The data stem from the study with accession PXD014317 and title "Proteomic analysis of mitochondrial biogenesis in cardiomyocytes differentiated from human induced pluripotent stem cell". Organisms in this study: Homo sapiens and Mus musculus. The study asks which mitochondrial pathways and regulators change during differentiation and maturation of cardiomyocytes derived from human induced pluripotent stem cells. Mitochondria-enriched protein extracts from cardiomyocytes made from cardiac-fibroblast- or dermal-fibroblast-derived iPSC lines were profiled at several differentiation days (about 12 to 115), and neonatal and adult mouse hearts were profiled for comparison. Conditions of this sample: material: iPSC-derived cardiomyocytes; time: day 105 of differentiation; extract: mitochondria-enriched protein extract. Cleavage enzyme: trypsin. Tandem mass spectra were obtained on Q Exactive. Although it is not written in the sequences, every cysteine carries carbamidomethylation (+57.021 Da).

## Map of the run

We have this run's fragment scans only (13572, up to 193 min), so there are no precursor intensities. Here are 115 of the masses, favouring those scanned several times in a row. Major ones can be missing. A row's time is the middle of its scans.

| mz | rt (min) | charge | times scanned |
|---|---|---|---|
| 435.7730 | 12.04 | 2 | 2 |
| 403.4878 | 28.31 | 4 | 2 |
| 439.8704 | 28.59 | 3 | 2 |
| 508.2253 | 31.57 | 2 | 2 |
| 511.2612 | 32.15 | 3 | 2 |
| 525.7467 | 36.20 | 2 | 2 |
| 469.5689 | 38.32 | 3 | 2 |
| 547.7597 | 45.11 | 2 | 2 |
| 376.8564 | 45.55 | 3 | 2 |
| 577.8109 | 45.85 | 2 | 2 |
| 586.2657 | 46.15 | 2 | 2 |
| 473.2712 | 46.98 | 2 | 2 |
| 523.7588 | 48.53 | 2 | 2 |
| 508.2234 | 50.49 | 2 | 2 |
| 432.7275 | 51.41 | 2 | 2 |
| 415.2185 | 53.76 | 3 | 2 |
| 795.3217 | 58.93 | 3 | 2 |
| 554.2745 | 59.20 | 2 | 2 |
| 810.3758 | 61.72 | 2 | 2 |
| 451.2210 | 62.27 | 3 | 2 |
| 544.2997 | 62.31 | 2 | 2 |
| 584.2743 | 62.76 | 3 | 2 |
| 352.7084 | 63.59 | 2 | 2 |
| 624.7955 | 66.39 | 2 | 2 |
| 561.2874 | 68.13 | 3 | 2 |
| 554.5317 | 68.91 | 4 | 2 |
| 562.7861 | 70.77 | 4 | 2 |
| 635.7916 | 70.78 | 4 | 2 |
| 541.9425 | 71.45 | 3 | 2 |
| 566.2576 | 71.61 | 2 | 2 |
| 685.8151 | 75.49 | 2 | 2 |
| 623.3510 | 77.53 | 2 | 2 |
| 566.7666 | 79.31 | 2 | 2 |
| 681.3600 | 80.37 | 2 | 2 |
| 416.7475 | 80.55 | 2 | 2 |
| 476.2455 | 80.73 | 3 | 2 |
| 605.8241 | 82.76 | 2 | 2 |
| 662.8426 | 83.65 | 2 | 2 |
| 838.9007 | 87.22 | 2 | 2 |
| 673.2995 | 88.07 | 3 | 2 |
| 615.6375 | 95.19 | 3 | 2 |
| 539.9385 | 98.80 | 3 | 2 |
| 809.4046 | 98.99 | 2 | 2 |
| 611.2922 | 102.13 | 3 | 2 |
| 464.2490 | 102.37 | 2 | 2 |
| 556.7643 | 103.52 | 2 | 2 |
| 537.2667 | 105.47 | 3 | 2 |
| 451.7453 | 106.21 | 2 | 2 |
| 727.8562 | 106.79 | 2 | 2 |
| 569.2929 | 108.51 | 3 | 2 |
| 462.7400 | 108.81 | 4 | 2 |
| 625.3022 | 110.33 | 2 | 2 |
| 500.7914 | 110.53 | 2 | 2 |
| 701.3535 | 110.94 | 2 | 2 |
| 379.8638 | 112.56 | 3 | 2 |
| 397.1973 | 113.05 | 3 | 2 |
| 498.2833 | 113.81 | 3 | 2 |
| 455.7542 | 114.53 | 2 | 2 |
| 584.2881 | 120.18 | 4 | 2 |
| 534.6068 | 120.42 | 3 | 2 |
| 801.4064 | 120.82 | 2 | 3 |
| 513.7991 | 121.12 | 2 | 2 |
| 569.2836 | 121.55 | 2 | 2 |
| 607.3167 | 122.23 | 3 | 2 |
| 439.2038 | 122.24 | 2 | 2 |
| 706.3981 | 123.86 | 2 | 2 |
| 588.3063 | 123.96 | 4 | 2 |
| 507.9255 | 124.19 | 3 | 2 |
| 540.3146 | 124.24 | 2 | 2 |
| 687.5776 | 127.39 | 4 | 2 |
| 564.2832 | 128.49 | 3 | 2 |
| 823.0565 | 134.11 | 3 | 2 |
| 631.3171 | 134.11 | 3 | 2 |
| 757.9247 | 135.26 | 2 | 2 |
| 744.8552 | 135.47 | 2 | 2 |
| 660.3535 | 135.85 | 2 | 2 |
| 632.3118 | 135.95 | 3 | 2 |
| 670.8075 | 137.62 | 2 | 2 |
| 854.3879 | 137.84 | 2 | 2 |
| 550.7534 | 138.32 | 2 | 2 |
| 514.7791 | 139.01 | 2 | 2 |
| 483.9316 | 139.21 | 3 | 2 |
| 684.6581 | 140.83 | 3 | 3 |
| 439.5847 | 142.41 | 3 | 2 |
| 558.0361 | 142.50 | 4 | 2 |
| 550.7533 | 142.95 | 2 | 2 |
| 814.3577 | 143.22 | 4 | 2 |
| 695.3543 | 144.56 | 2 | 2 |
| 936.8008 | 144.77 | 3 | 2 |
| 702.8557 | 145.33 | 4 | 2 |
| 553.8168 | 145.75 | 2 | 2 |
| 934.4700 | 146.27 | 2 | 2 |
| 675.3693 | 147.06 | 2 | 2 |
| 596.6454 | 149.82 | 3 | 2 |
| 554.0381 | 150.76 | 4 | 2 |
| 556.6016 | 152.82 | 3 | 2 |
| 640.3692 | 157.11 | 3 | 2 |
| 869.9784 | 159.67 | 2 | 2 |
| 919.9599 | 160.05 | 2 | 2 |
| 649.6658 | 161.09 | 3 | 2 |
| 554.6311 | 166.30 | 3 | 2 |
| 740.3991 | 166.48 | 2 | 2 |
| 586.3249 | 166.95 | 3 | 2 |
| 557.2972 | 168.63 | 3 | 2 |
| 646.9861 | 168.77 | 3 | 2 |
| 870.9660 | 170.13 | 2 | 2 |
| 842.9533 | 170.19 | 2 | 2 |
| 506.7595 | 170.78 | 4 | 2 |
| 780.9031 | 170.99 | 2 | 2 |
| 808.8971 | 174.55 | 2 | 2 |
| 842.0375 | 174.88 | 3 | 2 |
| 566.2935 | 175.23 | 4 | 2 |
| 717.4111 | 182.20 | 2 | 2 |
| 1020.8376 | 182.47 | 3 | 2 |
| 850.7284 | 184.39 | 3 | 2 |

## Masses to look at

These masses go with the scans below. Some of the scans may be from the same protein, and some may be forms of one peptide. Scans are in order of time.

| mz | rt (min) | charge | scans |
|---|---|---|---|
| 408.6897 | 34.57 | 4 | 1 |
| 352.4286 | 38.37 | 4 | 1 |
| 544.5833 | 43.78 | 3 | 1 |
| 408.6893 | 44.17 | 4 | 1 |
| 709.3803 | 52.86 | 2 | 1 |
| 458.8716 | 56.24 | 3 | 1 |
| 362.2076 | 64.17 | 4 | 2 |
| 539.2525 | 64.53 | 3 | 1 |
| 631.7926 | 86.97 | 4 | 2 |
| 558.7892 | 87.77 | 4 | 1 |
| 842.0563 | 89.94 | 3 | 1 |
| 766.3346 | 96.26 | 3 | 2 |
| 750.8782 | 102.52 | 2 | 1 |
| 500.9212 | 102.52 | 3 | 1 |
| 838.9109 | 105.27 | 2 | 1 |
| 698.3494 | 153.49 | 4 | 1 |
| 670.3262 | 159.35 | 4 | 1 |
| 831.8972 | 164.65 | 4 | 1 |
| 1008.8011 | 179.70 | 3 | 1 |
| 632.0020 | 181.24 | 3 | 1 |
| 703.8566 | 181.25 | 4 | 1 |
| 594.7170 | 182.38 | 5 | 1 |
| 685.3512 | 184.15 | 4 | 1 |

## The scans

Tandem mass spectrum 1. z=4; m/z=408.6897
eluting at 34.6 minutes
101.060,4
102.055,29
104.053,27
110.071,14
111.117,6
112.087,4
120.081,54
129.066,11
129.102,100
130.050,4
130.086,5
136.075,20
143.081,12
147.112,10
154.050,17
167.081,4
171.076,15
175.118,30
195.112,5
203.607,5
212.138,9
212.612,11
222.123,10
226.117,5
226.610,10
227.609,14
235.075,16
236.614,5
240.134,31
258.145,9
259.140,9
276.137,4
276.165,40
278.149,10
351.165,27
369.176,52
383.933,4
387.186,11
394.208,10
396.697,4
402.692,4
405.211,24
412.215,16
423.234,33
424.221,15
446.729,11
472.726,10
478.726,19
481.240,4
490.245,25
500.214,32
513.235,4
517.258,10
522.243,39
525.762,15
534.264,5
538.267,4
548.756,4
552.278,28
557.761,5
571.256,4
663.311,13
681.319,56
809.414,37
Proposed peptides:
1. EKEMASM(ox)KEEFTR 99%
Protein: Myosin-7 (MYH7, P12883)
Peaks accounted for: 175.118: y1 | 276.165: y2 | 423.234: y3 | 552.278: y4 | 681.319: y5 | 809.414: y6 | 405.211: y6++ | 478.726: y7++ | 522.243: y8++ | 557.761: y9++ | 258.145: b2 | 387.186: b3 | 259.140: y2-NH3 | 203.607: y3-NH3++ | 534.264: y4-H2O | 663.311: y5-H2O | 396.697: y6-NH3++ | 446.729: y7-CH4SO++ | 490.245: y8-CH4SO++ | 513.235: y8-H2O++ | 525.762: y9-CH4SO++ | 548.756: y9-H2O++ | 240.134: b2-H2O | 369.176: b3-H2O | 500.214: b4-H2O | 571.256: b5-H2O | 102.055: a1 | 235.075: internal-SM(ox) | 276.137: internal-M(ox)K | 104.053: immonium M | 112.087: immonium R-NH3 | 120.081: immonium F

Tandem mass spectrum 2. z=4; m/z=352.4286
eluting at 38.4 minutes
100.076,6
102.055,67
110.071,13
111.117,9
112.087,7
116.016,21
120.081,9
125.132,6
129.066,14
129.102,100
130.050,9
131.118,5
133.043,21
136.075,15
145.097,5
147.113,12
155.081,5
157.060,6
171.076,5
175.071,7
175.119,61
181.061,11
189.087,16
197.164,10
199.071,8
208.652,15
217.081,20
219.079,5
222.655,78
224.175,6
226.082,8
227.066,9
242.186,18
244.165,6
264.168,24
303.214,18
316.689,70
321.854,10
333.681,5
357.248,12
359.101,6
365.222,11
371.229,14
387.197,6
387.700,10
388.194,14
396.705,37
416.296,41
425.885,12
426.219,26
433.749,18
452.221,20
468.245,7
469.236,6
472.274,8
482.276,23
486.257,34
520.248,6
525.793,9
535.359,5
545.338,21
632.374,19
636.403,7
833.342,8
Proposed peptides:
1. KLEDECSELKR 99%
Protein: Myosin-7 (MYH7, P12883)
Peaks accounted for: 175.119: y1 | 303.214: y2 | 416.296: y3 | 208.652: y3++ | 545.338: y4 | 632.374: y5 | 316.689: y5++ | 396.705: y6++ | 242.186: b2 | 371.229: b3 | 486.257: b4 | 264.168: y4-H2O++ | 387.700: y6-H2O++ | 388.194: y6-NH3++ | 452.221: y7-H2O++ | 224.175: b2-H2O | 468.245: b4-H2O | 102.055: immonium E | 112.087: immonium R-NH3 | 133.043: immonium C(cam)

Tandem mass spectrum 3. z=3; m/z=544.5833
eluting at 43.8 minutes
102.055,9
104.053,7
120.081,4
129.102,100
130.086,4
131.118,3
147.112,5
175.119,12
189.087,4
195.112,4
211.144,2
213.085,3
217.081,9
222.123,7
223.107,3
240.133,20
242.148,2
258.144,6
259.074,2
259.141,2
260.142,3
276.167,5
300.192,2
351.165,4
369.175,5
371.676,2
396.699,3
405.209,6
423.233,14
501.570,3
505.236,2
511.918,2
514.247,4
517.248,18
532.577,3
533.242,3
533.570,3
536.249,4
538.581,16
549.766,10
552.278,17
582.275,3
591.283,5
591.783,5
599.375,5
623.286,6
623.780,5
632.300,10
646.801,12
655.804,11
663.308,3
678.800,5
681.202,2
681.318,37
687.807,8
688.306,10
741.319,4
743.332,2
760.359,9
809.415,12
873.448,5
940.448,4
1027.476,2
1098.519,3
Same neutral mass as scan 1, at another charge, but 9 min later. A modification may sit on another residue here, which would move the fragments between the two sites. Shared peaks include scan 1's b2, y1, y2, y3, y4, y5, y6 and y6++.
Proposed peptides:
1. EKEM(ox)ASMKEEFTR 99%
Protein: Myosin-7 (MYH7, P12883)
Peaks accounted for: 175.119: y1 | 276.167: y2 | 423.233: y3 | 552.278: y4 | 681.318: y5 | 809.415: y6 | 405.209: y6++ | 940.448: y7 | 1027.476: y8 | 514.247: y8++ | 1098.519: y9 | 549.766: y9++ | 623.286: y10++ | 687.807: y11++ | 501.570: y12+++ | 258.144: b2 | 678.800: b11++ | 259.141: y2-NH3 | 663.308: y5-H2O | 396.699: y6-NH3++ | 505.236: y8-H2O++ | 591.283: y10-CH4SO++ | 655.804: y11-CH4SO++ | 743.332: y12-NH3++ | 240.133: b2-H2O | 369.175: b3-H2O | 102.055: a1 | 538.581: p-H2O+++ | 260.142: internal-MK | 104.053: immonium M | 120.081: immonium F | 591.783: y10-CH4SO++ isotope | 688.306: y11++ isotope

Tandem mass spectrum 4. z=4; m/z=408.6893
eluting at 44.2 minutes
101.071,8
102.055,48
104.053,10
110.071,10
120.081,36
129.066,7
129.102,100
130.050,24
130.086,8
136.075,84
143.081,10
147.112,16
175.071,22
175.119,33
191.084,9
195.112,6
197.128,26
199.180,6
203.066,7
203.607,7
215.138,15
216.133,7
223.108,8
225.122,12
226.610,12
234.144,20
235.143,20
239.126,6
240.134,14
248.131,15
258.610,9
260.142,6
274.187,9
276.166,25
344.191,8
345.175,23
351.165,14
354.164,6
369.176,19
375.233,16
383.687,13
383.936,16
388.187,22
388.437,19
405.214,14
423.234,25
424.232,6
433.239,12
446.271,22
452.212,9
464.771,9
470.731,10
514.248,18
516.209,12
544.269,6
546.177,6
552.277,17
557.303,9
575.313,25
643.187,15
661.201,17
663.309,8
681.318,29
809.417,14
Same neutral mass as scan 3, at another charge and at about the same time. Shared peaks include that scan's y1, y2, y3, y4, y5, y6, y6++ and y8++.
Proposed peptides:
1. EKEM(ox)ASMKEEFTR 99%
Protein: Myosin-7 (MYH7, P12883)
Peaks accounted for: 175.119: y1 | 276.166: y2 | 423.234: y3 | 552.277: y4 | 681.318: y5 | 809.417: y6 | 405.214: y6++ | 470.731: y7++ | 514.248: y8++ | 203.607: y3-NH3++ | 663.309: y5-H2O | 240.134: b2-H2O | 369.176: b3-H2O | 516.209: b4-H2O | 258.610: b4-H2O++ | 102.055: a1 | 104.053: immonium M | 120.081: immonium F

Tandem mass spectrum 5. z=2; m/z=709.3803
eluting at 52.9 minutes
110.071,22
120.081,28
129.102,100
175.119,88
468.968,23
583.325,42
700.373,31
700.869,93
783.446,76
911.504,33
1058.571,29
Proposed peptides:
1. KGSSFQTVSALHR 90%
Protein: Myosin-7 (MYH7, P12883) (or a close relative)
Peaks accounted for: 175.119: y1 | 583.325: y5 | 783.446: y7 | 911.504: y8 | 1058.571: y9 | 700.373: p-H2O++ | 700.869: p-NH3++ | 110.071: immonium H | 120.081: immonium F

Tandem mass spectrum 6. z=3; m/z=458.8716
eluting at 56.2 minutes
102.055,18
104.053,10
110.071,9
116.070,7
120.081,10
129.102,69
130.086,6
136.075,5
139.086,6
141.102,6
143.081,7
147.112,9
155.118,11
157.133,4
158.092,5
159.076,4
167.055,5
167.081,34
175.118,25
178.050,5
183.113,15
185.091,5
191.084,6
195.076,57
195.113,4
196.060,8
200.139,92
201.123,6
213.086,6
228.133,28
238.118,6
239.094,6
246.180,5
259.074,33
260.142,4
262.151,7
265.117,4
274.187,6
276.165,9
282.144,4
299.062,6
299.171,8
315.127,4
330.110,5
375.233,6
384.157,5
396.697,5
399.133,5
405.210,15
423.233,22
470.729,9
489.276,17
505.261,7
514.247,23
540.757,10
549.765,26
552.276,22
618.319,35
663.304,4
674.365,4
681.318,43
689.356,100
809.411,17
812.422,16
Compared with scan 3, the neutral mass is about 257.14 Da lighter. The peaks in common include that scan's y2, y3, y4, y5, y6, y6++, y8++ and y9++.
Proposed peptides:
1. EM(ox)ASMKEEFTR 99%
Protein: Myosin-7 (MYH7, P12883)
Peaks accounted for: 175.118: y1 | 276.165: y2 | 423.233: y3 | 552.276: y4 | 681.318: y5 | 809.411: y6 | 405.210: y6++ | 470.729: y7++ | 514.247: y8++ | 549.765: y9++ | 158.092: y1-NH3 | 663.304: y5-H2O | 396.697: y6-NH3++ | 540.757: y9-H2O++ | 213.086: b2-CH4SO | 259.074: b2-H2O | 330.110: b3-H2O | 102.055: a1 | 104.053: immonium M | 120.081: immonium F
Likely also present: NLAENISR/2 at m/z 458.75, with 228.133: b2 | 262.151: y2 | 299.171: b3 | 375.233: y3 | 489.276: y4 | 618.319: y5 | 689.356: y6

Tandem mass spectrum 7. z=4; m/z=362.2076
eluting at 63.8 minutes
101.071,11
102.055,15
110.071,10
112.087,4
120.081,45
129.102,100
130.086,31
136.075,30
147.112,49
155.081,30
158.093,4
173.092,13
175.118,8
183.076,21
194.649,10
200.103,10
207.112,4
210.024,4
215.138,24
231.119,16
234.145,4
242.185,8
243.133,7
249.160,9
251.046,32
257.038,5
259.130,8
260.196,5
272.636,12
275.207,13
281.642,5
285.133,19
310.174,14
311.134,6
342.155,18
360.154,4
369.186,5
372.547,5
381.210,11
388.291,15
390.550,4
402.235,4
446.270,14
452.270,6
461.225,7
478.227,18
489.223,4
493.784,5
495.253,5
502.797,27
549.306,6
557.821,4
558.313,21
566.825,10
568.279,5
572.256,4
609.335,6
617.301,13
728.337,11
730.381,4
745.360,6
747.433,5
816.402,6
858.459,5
Proposed peptides:
1. LEAQTRPFDLKK 99%
Protein: Myosin-7 (MYH7, P12883)
Peaks accounted for: 147.112: y1 | 275.207: y2 | 388.291: y3 | 194.649: y3++ | 747.433: y6 | 452.270: y7++ | 502.797: y8++ | 566.825: y9++ | 243.133: b2 | 129.102: y1-H2O | 130.086: y1-NH3 | 557.821: y9-H2O++ | 558.313: y9-NH3++ | 215.138: a2 | 360.154: internal-PFD | 101.071: immonium Q | 102.055: immonium E | 112.087: immonium R-NH3 | 120.081: immonium F

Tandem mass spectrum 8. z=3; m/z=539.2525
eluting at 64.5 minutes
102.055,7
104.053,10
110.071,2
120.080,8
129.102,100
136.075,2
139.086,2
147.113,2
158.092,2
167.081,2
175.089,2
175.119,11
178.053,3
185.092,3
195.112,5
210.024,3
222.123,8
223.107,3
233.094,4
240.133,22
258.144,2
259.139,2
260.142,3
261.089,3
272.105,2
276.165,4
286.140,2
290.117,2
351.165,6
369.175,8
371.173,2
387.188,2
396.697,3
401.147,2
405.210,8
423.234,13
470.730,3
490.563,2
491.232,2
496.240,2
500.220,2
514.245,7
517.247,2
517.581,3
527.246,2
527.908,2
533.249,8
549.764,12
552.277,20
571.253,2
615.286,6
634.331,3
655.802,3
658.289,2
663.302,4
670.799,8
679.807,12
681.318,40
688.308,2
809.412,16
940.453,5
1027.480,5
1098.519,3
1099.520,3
Compared with scan 3, the neutral mass is about 15.99 Da lighter. Shared peaks include that scan's y5, y6, y6++, y7, y8, y8++, y9 and y9++. Shifted by that mass, divided by the ion's charge: that scan's b11++ to 670.799, y10++ to 615.286, y11++ to 679.807, y12+++ to 496.240.
Proposed peptides:
1. EKEMASMKEEFTR 99%
Protein: Myosin-7 (MYH7, P12883)
Peaks accounted for: 175.119: y1 | 276.165: y2 | 423.234: y3 | 552.277: y4 | 681.318: y5 | 809.412: y6 | 405.210: y6++ | 940.453: y7 | 470.730: y7++ | 1027.480: y8 | 514.245: y8++ | 1098.519: y9 | 549.764: y9++ | 615.286: y10++ | 679.807: y11++ | 496.240: y12+++ | 258.144: b2 | 387.188: b3 | 670.799: b11++ | 158.092: y1-NH3 | 259.139: y2-NH3 | 663.302: y5-H2O | 396.697: y6-NH3++ | 240.133: b2-H2O | 369.175: b3-H2O | 185.092: b3-H2O++ | 500.220: b4-H2O | 571.253: b5-H2O | 658.289: b6-H2O | 102.055: a1 | 533.249: p-H2O+++ | 233.094: internal-EM-CO | 260.142: internal-MK | 261.089: internal-EM | 272.105: internal-MAS-H2O | 290.117: internal-MAS | 104.053: immonium M | 120.080: immonium F | 1099.520: y9 isotope

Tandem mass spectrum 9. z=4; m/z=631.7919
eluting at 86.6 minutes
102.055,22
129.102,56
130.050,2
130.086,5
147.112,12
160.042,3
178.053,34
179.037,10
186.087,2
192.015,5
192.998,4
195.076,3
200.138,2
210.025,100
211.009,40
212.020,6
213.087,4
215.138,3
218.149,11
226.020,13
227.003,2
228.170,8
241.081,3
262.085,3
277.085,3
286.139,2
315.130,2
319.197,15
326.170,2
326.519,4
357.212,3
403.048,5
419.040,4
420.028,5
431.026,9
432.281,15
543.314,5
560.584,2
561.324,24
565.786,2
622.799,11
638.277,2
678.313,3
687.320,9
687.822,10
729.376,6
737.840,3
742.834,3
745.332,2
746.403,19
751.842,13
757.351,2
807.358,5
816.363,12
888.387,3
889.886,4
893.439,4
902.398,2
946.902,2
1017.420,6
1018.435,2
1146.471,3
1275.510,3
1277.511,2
Proposed peptides:
1. VKEMNERLEDEEEM(ox)NAELTAK 99%
Protein: Myosin-7 (MYH7, P12883) (or a close relative)
Peaks accounted for: 147.112: y1 | 218.149: y2 | 319.197: y3 | 432.281: y4 | 561.324: y5 | 746.403: y7 | 893.439: y8 | 228.170: b2 | 357.212: b3 | 622.799: b10++ | 687.320: b11++ | 751.842: b12++ | 816.363: b13++ | 889.886: b14++ | 946.902: b15++ | 129.102: y1-H2O | 130.086: y1-NH3 | 200.138: y2-H2O | 543.314: y5-H2O | 729.376: y7-NH3 | 678.313: b11-H2O++ | 742.834: b12-H2O++ | 807.358: b13-H2O++ | 315.130: internal-NAE | 102.055: immonium E | 687.822: b11++ isotope

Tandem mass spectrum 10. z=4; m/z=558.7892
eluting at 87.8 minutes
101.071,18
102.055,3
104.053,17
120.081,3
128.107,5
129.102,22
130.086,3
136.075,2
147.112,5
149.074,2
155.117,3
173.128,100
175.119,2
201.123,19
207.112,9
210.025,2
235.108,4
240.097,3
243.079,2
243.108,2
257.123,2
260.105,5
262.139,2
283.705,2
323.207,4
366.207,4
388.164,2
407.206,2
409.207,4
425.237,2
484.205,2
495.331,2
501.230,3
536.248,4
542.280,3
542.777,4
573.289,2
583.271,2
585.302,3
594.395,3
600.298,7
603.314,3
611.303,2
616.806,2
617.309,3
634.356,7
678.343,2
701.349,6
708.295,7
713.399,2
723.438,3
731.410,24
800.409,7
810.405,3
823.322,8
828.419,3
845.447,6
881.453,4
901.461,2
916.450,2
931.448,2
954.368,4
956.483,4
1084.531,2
Proposed peptides:
1. TVTVKEDQVMQQNPPKFDK 99%
Protein: Myosin-7 (MYH7, P12883)
Peaks accounted for: 147.112: y1 | 262.139: y2 | 409.207: y3 | 634.356: y5 | 731.410: y6 | 366.207: y6++ | 845.447: y7 | 616.806: y10++ | 916.450: y15++ | 611.303: y15+++ | 201.123: b2 | 901.461: b8 | 129.102: y1-H2O | 130.086: y1-NH3 | 713.399: y6-H2O | 828.419: y7-NH3 | 956.483: y8-NH3 | 1084.531: y9-NH3 | 542.280: y9-H2O++ | 542.777: y9-NH3++ | 173.128: a2 | 243.108: internal-QN | 257.123: internal-QQ | 260.105: internal-MQ | 323.207: internal-PPK | 388.164: internal-MQQ | 501.230: internal-KEDQ | 585.302: internal-PPKFD | 101.071: immonium Q | 102.055: immonium E | 104.053: immonium M | 120.081: immonium F | 617.309: y10++ isotope
Likely also present: VAKPVVEMDGDEMTR/3 at m/z 559.60, with 175.119: y1 | 407.206: y3 | 495.331: b5 | 536.248: y4 | 594.395: b6 | 708.295: y6 | 723.438: b7 | 823.322: y7 | 954.368: y8

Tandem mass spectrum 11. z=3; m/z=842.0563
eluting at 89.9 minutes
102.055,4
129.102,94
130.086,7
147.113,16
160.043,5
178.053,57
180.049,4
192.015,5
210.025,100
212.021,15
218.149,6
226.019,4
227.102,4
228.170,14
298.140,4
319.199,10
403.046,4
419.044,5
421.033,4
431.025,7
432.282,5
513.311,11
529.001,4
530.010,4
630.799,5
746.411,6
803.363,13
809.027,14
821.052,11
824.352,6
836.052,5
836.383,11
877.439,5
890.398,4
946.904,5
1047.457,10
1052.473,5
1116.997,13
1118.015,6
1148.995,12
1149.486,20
The same neutral mass as scan 9, in a different charge state, but 3 min later. A modification may sit on another residue here, which would move the fragments between the two sites. Recurring here: scan 9's b2, b15++, y1, y2, y3, y4 and y7.
Proposed peptides:
1. VKEM(ox)NERLEDEEEMNAELTAK 90%
Protein: Myosin-7 (MYH7, P12883) (or a close relative)
Peaks accounted for: 147.113: y1 | 218.149: y2 | 319.199: y3 | 432.282: y4 | 746.411: y7 | 877.439: y8 | 1148.995: y19++ | 809.027: y20+++ | 228.170: b2 | 630.799: b10++ | 824.352: b13++ | 946.904: b15++ | 129.102: y1-H2O | 130.086: y1-NH3 | 1116.997: y19-CH4SO++ | 836.052: p-H2O+++ | 836.383: p-NH3+++ | 102.055: immonium E

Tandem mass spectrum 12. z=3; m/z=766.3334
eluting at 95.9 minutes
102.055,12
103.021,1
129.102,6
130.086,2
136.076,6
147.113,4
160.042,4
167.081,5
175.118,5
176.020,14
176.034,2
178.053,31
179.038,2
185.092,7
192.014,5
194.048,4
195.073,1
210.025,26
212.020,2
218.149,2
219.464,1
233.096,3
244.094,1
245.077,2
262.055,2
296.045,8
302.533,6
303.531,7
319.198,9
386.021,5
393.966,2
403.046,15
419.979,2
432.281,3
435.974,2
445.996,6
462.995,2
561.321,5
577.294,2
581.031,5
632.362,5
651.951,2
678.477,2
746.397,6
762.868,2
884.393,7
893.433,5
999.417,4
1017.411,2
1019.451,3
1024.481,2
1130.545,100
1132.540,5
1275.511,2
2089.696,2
Relative to scan 9, the neutral mass is about 227.16 Da lighter. Shared peaks include scan 9's y1, y2, y3, y4, y5, y7 and y8.
Proposed peptides:
1. EMNERLEDEEEM(ox)NAELTAK 99%
Protein: Myosin-7 (MYH7, P12883) (or a close relative)
Peaks accounted for: 147.113: y1 | 218.149: y2 | 319.198: y3 | 432.281: y4 | 561.321: y5 | 632.362: y6 | 746.397: y7 | 893.433: y8 | 1017.411: b8 | 1275.511: b10 | 129.102: y1-H2O | 130.086: y1-NH3 | 884.393: b7-H2O | 999.417: b8-H2O | 102.055: a1 | 233.096: a2

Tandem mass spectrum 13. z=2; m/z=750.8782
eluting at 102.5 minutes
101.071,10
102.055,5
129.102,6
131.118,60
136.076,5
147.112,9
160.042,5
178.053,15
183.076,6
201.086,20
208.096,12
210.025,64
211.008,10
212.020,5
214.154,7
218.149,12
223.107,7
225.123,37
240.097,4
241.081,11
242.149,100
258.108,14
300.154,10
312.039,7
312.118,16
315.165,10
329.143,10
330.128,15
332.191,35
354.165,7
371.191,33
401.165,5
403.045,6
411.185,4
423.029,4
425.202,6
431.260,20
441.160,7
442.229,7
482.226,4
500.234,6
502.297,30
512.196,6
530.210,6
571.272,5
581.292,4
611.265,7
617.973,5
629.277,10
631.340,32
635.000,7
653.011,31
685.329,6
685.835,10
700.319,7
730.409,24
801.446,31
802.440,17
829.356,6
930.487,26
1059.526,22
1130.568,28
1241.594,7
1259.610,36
Proposed peptides:
1. LQEAEEAVEAVNAK 99%
Protein: Myosin-7 (MYH7, P12883)
Peaks accounted for: 147.112: y1 | 218.149: y2 | 332.191: y3 | 431.260: y4 | 502.297: y5 | 631.340: y6 | 730.409: y7 | 801.446: y8 | 930.487: y9 | 1059.526: y10 | 1130.568: y11 | 1259.610: y12 | 242.149: b2 | 371.191: b3 | 442.229: b4 | 571.272: b5 | 700.319: b6 | 129.102: y1-H2O | 315.165: y3-NH3 | 1241.594: y12-H2O | 685.329: y13-H2O++ | 225.123: b2-NH3 | 354.165: b3-NH3 | 425.202: b4-NH3 | 214.154: a2 | 183.076: internal-EA-H2O | 201.086: internal-EA | 240.097: internal-QE-H2O | 258.108: internal-QE | 300.154: internal-EAV | 312.118: internal-EAE-H2O | 329.143: internal-QEA | 330.128: internal-EAE | 401.165: internal-AEEA | 101.071: immonium Q | 102.055: immonium E

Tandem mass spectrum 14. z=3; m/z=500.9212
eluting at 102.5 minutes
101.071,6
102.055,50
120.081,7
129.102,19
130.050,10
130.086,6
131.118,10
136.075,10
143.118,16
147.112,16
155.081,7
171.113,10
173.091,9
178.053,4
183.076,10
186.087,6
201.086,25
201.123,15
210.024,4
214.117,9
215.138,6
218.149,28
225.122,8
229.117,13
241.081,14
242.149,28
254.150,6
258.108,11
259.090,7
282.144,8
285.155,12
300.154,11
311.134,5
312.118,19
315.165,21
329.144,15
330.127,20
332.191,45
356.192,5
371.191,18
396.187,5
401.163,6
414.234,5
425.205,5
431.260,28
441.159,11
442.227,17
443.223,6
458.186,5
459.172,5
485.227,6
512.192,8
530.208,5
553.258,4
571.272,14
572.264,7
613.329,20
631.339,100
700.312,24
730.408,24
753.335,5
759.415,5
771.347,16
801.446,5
The same neutral mass as scan 13, at another charge and at about the same time. Shared peaks include that scan's b6, y1, y2, y3, y4, y6, y7 and y8.
Proposed peptides:
1. LQEAEEAVEAVNAK 99%
Protein: Myosin-7 (MYH7, P12883)
Peaks accounted for: 147.112: y1 | 218.149: y2 | 332.191: y3 | 431.260: y4 | 631.339: y6 | 730.408: y7 | 801.446: y8 | 242.149: b2 | 371.191: b3 | 442.227: b4 | 571.272: b5 | 700.312: b6 | 771.347: b7 | 129.102: y1-H2O | 130.086: y1-NH3 | 201.123: y2-NH3 | 315.165: y3-NH3 | 414.234: y4-NH3 | 613.329: y6-H2O | 225.122: b2-NH3 | 425.205: b4-NH3 | 553.258: b5-H2O | 753.335: b7-H2O | 143.118: internal-AV-CO | 171.113: internal-AV | 173.091: internal-EA-CO | 183.076: internal-EA-H2O | 186.087: internal-NA | 201.086: internal-EA | 214.117: internal-VN | 229.117: internal-VE | 241.081: internal-EE-H2O | 258.108: internal-QE | 259.090: internal-EE | 282.144: internal-EAV-H2O | 285.155: internal-AVN | 300.154: internal-EAV | 311.134: internal-QEA-H2O | 312.118: internal-EAE-H2O | 329.144: internal-QEA | 330.127: internal-EAE | 356.192: internal-AVNA | 401.163: internal-AEEA | 458.186: internal-QEAE | 459.172: internal-EAEE | 101.071: immonium Q | 102.055: immonium E

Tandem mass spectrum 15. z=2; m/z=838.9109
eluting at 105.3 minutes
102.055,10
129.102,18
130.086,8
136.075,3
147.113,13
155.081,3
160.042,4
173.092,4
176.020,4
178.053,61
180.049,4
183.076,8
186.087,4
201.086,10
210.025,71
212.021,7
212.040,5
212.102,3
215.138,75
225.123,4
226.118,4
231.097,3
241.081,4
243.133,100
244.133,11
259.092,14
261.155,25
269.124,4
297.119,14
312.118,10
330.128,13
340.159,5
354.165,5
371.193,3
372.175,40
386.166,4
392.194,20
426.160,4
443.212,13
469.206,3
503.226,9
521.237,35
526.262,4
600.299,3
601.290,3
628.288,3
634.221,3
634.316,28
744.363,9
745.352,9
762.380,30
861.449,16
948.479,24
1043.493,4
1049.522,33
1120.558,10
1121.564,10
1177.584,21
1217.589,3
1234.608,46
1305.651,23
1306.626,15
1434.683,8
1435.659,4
Proposed peptides:
1. LEEAGGATSVQIEMNK 99%
Protein: Myosin-7 (MYH7, P12883) (or a close relative)
Peaks accounted for: 147.113: y1 | 261.155: y2 | 392.194: y3 | 521.237: y4 | 634.316: y5 | 762.380: y6 | 861.449: y7 | 948.479: y8 | 1049.522: y9 | 1120.558: y10 | 1177.584: y11 | 1234.608: y12 | 1305.651: y13 | 1434.683: y14 | 243.133: b2 | 372.175: b3 | 443.212: b4 | 628.288: b7 | 1043.493: b11 | 129.102: y1-H2O | 130.086: y1-NH3 | 503.226: y4-H2O | 744.363: y6-H2O | 745.352: y6-NH3 | 1217.589: y12-NH3 | 225.123: b2-H2O | 354.165: b3-H2O | 215.138: a2 | 600.299: a7 | 155.081: internal-AT-H2O | 173.092: internal-AT | 183.076: internal-EA-H2O | 186.087: internal-AGG | 201.086: internal-EA | 231.097: internal-EE-CO | 241.081: internal-EE-H2O | 259.092: internal-EE | 312.118: internal-EEA-H2O | 330.128: internal-EEA | 371.193: internal-QIE | 102.055: immonium E | 1121.564: y10 isotope

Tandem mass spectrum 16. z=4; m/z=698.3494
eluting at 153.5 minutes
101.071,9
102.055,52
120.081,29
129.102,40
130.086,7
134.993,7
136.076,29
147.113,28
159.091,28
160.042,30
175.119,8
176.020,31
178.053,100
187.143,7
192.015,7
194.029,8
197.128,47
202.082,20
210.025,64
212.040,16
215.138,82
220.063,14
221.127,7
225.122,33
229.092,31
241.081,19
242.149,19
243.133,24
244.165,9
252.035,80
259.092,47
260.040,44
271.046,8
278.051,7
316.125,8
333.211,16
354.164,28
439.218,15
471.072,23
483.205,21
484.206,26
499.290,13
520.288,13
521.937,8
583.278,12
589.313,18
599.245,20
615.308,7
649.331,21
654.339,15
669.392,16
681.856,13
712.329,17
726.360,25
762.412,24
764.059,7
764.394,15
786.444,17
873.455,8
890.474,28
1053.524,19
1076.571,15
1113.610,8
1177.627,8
Proposed peptides:
1. ELEEISERLEEAGGATSVQIEMNKK 99%
Protein: Myosin-7 (MYH7, P12883) (or a close relative)
Peaks accounted for: 147.113: y1 | 520.288: y4 | 649.331: y5 | 762.412: y6 | 890.474: y7 | 1076.571: y9 | 1177.627: y10 | 589.313: y10++ | 681.856: y13++ | 654.339: y18+++ | 726.360: y20+++ | 764.059: y21+++ | 243.133: b2 | 129.102: y1-H2O | 130.086: y1-NH3 | 873.455: y7-NH3 | 225.122: b2-H2O | 354.164: b3-H2O | 483.205: b4-H2O | 102.055: a1 | 215.138: a2 | 101.071: immonium Q | 764.394: y21+++ isotope

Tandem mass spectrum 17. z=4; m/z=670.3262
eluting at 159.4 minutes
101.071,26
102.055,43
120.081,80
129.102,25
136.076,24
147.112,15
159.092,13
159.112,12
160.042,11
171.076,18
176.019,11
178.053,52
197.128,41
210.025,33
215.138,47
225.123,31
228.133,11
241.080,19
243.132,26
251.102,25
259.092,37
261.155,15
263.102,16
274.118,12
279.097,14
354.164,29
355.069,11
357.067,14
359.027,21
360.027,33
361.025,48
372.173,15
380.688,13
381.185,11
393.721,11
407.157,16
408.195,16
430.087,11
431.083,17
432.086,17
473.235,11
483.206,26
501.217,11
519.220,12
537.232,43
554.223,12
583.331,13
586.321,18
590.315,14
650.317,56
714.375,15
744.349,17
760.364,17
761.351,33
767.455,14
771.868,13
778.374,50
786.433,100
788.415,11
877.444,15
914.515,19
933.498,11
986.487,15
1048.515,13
Relative to scan 16, the neutral mass is about 112.09 Da lighter. The peaks in common include that scan's b2 and y1. Shifted by that mass: scan 16's y4 to 408.195 (y3 here), y5 to 537.232 (y4 here), y6 to 650.317 (y5 here), y7 to 778.374 (y6 here).
Proposed peptides:
1. ELEEISERLEEAGGATSVQIEM(ox)NK 99%
Protein: Myosin-7 (MYH7, P12883) (or a close relative)
Peaks accounted for: 147.112: y1 | 261.155: y2 | 408.195: y3 | 537.232: y4 | 650.317: y5 | 778.374: y6 | 877.444: y7 | 243.132: b2 | 372.173: b3 | 501.217: b4 | 986.487: b8 | 771.868: b14++ | 129.102: y1-H2O | 473.235: y4-CH4SO | 519.220: y4-H2O | 586.321: y5-CH4SO | 714.375: y6-CH4SO | 760.364: y6-H2O | 761.351: y6-NH3 | 380.688: y6-H2O++ | 225.123: b2-H2O | 354.164: b3-H2O | 483.206: b4-H2O | 102.055: a1 | 215.138: a2 | 101.071: immonium Q

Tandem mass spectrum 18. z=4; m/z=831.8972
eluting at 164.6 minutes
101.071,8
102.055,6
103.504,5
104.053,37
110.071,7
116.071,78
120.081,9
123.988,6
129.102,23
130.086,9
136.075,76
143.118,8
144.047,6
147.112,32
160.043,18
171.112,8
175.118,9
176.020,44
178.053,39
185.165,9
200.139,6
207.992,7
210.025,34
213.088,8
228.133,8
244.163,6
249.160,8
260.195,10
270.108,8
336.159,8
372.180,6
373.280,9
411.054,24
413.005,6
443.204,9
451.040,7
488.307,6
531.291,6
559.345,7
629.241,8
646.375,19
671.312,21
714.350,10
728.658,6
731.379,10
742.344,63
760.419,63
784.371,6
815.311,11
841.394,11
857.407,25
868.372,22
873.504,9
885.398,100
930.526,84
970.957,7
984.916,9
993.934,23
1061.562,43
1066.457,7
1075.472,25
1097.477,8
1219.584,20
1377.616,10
Proposed peptides:
1. QREEQAEPDGTEEADKSAYLM(ox)GLNSADLLK 90%
Protein: Myosin-7 (MYH7, P12883)
Peaks accounted for: 147.112: y1 | 260.195: y2 | 373.280: y3 | 488.307: y4 | 559.345: y5 | 646.375: y6 | 760.419: y7 | 873.504: y8 | 930.526: y9 | 671.312: b5 | 336.159: b5++ | 742.344: b6 | 129.102: y1-H2O | 130.086: y1-NH3 | 101.071: a1 | 714.350: a6 | 270.108: internal-PDG | 629.241: internal-PDGTEE | 102.055: immonium E | 104.053: immonium M | 136.075: immonium Y

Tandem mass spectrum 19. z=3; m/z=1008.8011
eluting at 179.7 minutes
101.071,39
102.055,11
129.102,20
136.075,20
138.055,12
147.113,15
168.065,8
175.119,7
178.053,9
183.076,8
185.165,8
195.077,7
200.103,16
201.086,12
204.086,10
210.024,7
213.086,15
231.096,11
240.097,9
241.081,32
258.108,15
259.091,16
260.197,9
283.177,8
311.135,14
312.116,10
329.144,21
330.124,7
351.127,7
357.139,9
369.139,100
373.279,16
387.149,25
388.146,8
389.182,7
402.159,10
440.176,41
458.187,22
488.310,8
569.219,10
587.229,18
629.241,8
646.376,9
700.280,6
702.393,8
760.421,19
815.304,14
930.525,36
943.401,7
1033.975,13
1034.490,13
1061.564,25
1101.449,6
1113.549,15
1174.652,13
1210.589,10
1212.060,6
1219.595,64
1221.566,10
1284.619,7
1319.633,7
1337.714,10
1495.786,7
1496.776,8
Against scan 18, this peptide measures about 300.18 Da lighter. Shared peaks include scan 18's y1, y2, y3, y4, y6, y7 and y9.
Proposed peptides:
1. EEQAEPDGTEEADKSAYLMGLNSADLLK 99%
Protein: Myosin-7 (MYH7, P12883)
Peaks accounted for: 147.113: y1 | 260.197: y2 | 373.279: y3 | 488.310: y4 | 646.376: y6 | 760.421: y7 | 930.525: y9 | 1061.564: y10 | 1174.652: y11 | 1337.714: y12 | 1495.786: y14 | 1113.549: y21++ | 1219.595: y23++ | 1319.633: y25++ | 259.091: b2 | 387.149: b3 | 458.187: b4 | 587.229: b5 | 129.102: y1-H2O | 1210.589: y23-H2O++ | 241.081: b2-H2O | 369.139: b3-H2O | 440.176: b4-H2O | 569.219: b5-H2O | 102.055: a1 | 231.096: a2 | 183.076: internal-AE-H2O | 200.103: internal-QA | 201.086: internal-AE | 213.086: internal-PD | 240.097: internal-EQ-H2O | 258.108: internal-EQ | 311.135: internal-EQA-H2O | 329.144: internal-EQA | 388.146: internal-NSAD | 629.241: internal-PDGTEE | 101.071: immonium Q | 136.075: immonium Y

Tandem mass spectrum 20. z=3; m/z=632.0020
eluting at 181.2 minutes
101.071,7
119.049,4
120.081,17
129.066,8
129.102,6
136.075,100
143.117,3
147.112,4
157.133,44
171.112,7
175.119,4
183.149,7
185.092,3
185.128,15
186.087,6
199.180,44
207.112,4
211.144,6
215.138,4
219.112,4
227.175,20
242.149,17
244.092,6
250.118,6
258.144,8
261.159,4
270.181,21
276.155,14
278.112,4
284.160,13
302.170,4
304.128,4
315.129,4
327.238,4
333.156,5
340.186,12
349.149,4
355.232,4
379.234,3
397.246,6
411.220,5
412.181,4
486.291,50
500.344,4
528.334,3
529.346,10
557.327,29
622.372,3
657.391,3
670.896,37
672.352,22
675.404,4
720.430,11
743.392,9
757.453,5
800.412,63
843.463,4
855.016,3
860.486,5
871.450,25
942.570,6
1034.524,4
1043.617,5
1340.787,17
Proposed peptides:
1. LLSTLFANYAGADAPIEK 99%
Protein: Myosin-7 (MYH7, P12883)
Peaks accounted for: 147.112: y1 | 276.155: y2 | 486.291: y4 | 557.327: y5 | 672.352: y6 | 743.392: y7 | 800.412: y8 | 871.450: y9 | 227.175: b2 | 528.334: b5 | 675.404: b6 | 860.486: b8 | 129.102: y1-H2O | 258.144: y2-H2O | 397.246: b4-H2O | 657.391: b6-H2O | 843.463: b8-NH3 | 199.180: a2 | 500.344: a5 | 101.071: internal-AG-CO | 129.066: internal-AG | 183.149: internal-PI-CO | 186.087: internal-AN | 211.144: internal-PI | 215.138: internal-TL | 219.112: internal-FA | 244.092: internal-GAD | 250.118: internal-NY-CO | 261.159: internal-LF | 278.112: internal-NY | 284.160: internal-LST-H2O | 302.170: internal-LST | 315.129: internal-AGAD | 333.156: internal-FAN | 340.186: internal-PIE | 349.149: internal-ANY | 411.220: internal-APIE | 120.081: immonium F | 136.075: immonium Y

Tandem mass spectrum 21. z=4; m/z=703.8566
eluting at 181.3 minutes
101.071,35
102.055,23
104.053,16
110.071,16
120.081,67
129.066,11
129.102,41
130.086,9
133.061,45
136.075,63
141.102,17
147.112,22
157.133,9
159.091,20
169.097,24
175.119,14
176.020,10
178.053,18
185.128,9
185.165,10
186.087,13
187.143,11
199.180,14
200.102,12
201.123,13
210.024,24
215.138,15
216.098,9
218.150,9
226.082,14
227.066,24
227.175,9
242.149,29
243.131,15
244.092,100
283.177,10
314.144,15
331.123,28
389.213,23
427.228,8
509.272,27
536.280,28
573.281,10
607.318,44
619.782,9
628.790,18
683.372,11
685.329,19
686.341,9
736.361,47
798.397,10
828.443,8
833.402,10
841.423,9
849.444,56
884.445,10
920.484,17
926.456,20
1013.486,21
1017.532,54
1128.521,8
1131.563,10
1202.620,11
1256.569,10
Proposed peptides:
1. DQSPGKGTLEDQIIQANPALEAFGNAK 99%
Protein: Myosin-7 (MYH7, P12883)
Peaks accounted for: 147.112: y1 | 218.150: y2 | 389.213: y4 | 536.280: y5 | 607.318: y6 | 736.361: y7 | 849.444: y8 | 920.484: y9 | 1017.532: y10 | 509.272: y10++ | 1202.620: y12 | 244.092: b2 | 331.123: b3 | 884.445: b9 | 1013.486: b10 | 1128.521: b11 | 1256.569: b12 | 628.790: b12++ | 685.329: b13++ | 841.423: b16++ | 129.102: y1-H2O | 130.086: y1-NH3 | 201.123: y2-NH3 | 226.082: b2-H2O | 227.066: b2-NH3 | 619.782: b12-H2O++ | 216.098: a2 | 141.102: internal-PA-CO | 157.133: internal-AL-CO | 169.097: internal-PA | 185.128: internal-AL | 186.087: internal-AN | 187.143: internal-TL-CO | 199.180: internal-II-CO | 200.102: internal-QA | 215.138: internal-TL | 227.175: internal-II | 242.149: internal-QI | 243.131: internal-LE | 283.177: internal-PGK | 314.144: internal-QAN | 427.228: internal-IQAN | 101.071: immonium Q | 102.055: immonium E | 120.081: immonium F

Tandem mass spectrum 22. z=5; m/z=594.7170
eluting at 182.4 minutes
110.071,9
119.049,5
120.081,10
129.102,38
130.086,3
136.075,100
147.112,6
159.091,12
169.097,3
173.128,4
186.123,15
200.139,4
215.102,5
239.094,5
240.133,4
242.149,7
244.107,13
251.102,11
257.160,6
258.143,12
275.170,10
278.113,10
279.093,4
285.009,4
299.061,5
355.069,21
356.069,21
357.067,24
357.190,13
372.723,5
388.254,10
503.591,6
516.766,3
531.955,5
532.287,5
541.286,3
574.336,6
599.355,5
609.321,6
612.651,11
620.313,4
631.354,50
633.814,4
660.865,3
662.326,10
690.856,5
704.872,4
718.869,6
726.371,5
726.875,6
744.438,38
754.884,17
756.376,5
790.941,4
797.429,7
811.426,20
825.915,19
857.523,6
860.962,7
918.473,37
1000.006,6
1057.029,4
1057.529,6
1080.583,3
Proposed peptides:
1. GKPEAHFSLIHYAGIVDYNIIGWLQK 99%
Protein: Myosin-7 (MYH7, P12883)
Peaks accounted for: 147.112: y1 | 275.170: y2 | 388.254: y3 | 574.336: y4 | 631.354: y5 | 744.438: y6 | 372.723: y6++ | 857.523: y7 | 186.123: b2 | 620.313: b6 | 1080.583: b10 | 609.321: b11++ | 690.856: b12++ | 726.371: b13++ | 754.884: b14++ | 503.591: b14+++ | 811.426: b15++ | 541.286: b15+++ | 860.962: b16++ | 918.473: b17++ | 612.651: b17+++ | 1000.006: b18++ | 1057.029: b19++ | 129.102: y1-H2O | 130.086: y1-NH3 | 257.160: y2-H2O | 258.143: y2-NH3 | 169.097: b2-NH3 | 215.102: internal-VD | 242.149: internal-LQ | 244.107: internal-GW | 278.113: internal-YN | 357.190: internal-IGW | 110.071: immonium H | 120.081: immonium F | 136.075: immonium Y | 159.091: immonium W | 726.875: b13++ isotope | 1057.529: b19++ isotope

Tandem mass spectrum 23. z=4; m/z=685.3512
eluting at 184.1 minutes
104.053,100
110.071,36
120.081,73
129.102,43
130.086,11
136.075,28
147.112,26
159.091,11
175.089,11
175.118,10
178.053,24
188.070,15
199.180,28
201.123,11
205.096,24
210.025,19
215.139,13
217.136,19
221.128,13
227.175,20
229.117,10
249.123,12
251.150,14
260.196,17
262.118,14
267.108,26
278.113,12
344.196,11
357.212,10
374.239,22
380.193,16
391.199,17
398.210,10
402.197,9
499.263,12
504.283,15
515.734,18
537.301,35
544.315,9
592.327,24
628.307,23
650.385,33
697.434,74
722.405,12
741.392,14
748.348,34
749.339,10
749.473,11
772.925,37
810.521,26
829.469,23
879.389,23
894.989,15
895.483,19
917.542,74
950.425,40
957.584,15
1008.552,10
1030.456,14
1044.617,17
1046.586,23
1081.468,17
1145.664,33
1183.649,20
Proposed peptides:
1. FDKIEDMAMLTFLHEPAVLYNLK 99%
Protein: Myosin-7 (MYH7, P12883) (or a close relative)
Peaks accounted for: 147.112: y1 | 260.196: y2 | 374.239: y3 | 537.301: y4 | 650.385: y5 | 917.542: y8 | 1046.586: y9 | 1183.649: y10 | 592.327: y10++ | 722.405: y12++ | 772.925: y13++ | 829.469: y14++ | 894.989: y15++ | 391.199: b3 | 504.283: b4 | 748.348: b6 | 879.389: b7 | 950.425: b8 | 1081.468: b9 | 129.102: y1-H2O | 130.086: y1-NH3 | 357.212: y3-NH3 | 215.139: internal-LT | 221.128: internal-TF-CO | 249.123: internal-TF | 251.150: internal-LH | 267.108: internal-HE | 278.113: internal-YN | 380.193: internal-LHE | 499.263: internal-TFLH | 544.315: internal-PAVLY | 104.053: immonium M | 110.071: immonium H | 120.081: immonium F | 136.075: immonium Y | 895.483: y15++ isotope

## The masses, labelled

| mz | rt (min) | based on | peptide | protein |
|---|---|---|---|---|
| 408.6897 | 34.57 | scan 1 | EKEMASM(ox)KEEFTR | MYH7 |
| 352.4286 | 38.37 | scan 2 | KLEDECSELKR | MYH7 |
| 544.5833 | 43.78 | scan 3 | EKEM(ox)ASMKEEFTR | MYH7 |
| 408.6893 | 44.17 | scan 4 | EKEM(ox)ASMKEEFTR | MYH7 |
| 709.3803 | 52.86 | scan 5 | KGSSFQTVSALHR | MYH7 (or a close relative) |
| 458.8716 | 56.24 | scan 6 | EM(ox)ASMKEEFTR | MYH7 |
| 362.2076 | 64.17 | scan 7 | LEAQTRPFDLKK | MYH7 |
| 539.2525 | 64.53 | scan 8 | EKEMASMKEEFTR | MYH7 |
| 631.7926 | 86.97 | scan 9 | VKEMNERLEDEEEM(ox)NAELTAK | MYH7 (or a close relative) |
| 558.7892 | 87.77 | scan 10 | TVTVKEDQVMQQNPPKFDK | MYH7 |
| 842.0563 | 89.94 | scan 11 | VKEM(ox)NERLEDEEEMNAELTAK | MYH7 (or a close relative) |
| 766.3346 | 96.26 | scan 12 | EMNERLEDEEEM(ox)NAELTAK | MYH7 (or a close relative) |
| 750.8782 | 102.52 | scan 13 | LQEAEEAVEAVNAK | MYH7 |
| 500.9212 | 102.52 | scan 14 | LQEAEEAVEAVNAK | MYH7 |
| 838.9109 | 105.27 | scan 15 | LEEAGGATSVQIEMNK | MYH7 (or a close relative) |
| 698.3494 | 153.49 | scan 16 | ELEEISERLEEAGGATSVQIEMNKK | MYH7 (or a close relative) |
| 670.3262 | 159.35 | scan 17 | ELEEISERLEEAGGATSVQIEM(ox)NK | MYH7 (or a close relative) |
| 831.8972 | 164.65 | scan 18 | QREEQAEPDGTEEADKSAYLM(ox)GLNSADLLK | MYH7 |
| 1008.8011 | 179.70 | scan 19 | EEQAEPDGTEEADKSAYLMGLNSADLLK | MYH7 |
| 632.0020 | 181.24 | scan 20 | LLSTLFANYAGADAPIEK | MYH7 |
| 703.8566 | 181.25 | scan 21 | DQSPGKGTLEDQIIQANPALEAFGNAK | MYH7 |
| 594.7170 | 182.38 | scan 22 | GKPEAHFSLIHYAGIVDYNIIGWLQK | MYH7 |
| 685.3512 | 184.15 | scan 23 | FDKIEDMAMLTFLHEPAVLYNLK | MYH7 (or a close relative) |

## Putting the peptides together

- Scans 1, 2, 3, 4, 5, 6, 7, 8, 9, 10, 11, 12, 13, 14, 15, 16, 17, 18, 19, 20, 21, 22 and 23: 18 peptides of Myosin-7 (MYH7, P12883). These scans cover residues 24-35, 68-106, 208-234, 368-397, 571-596, 616-633, 640-652, 846-858, 919-939, 942-952, 1142-1166 and 1397-1410 of its 1935 residues. 7 of the peptides could also come from a close relative.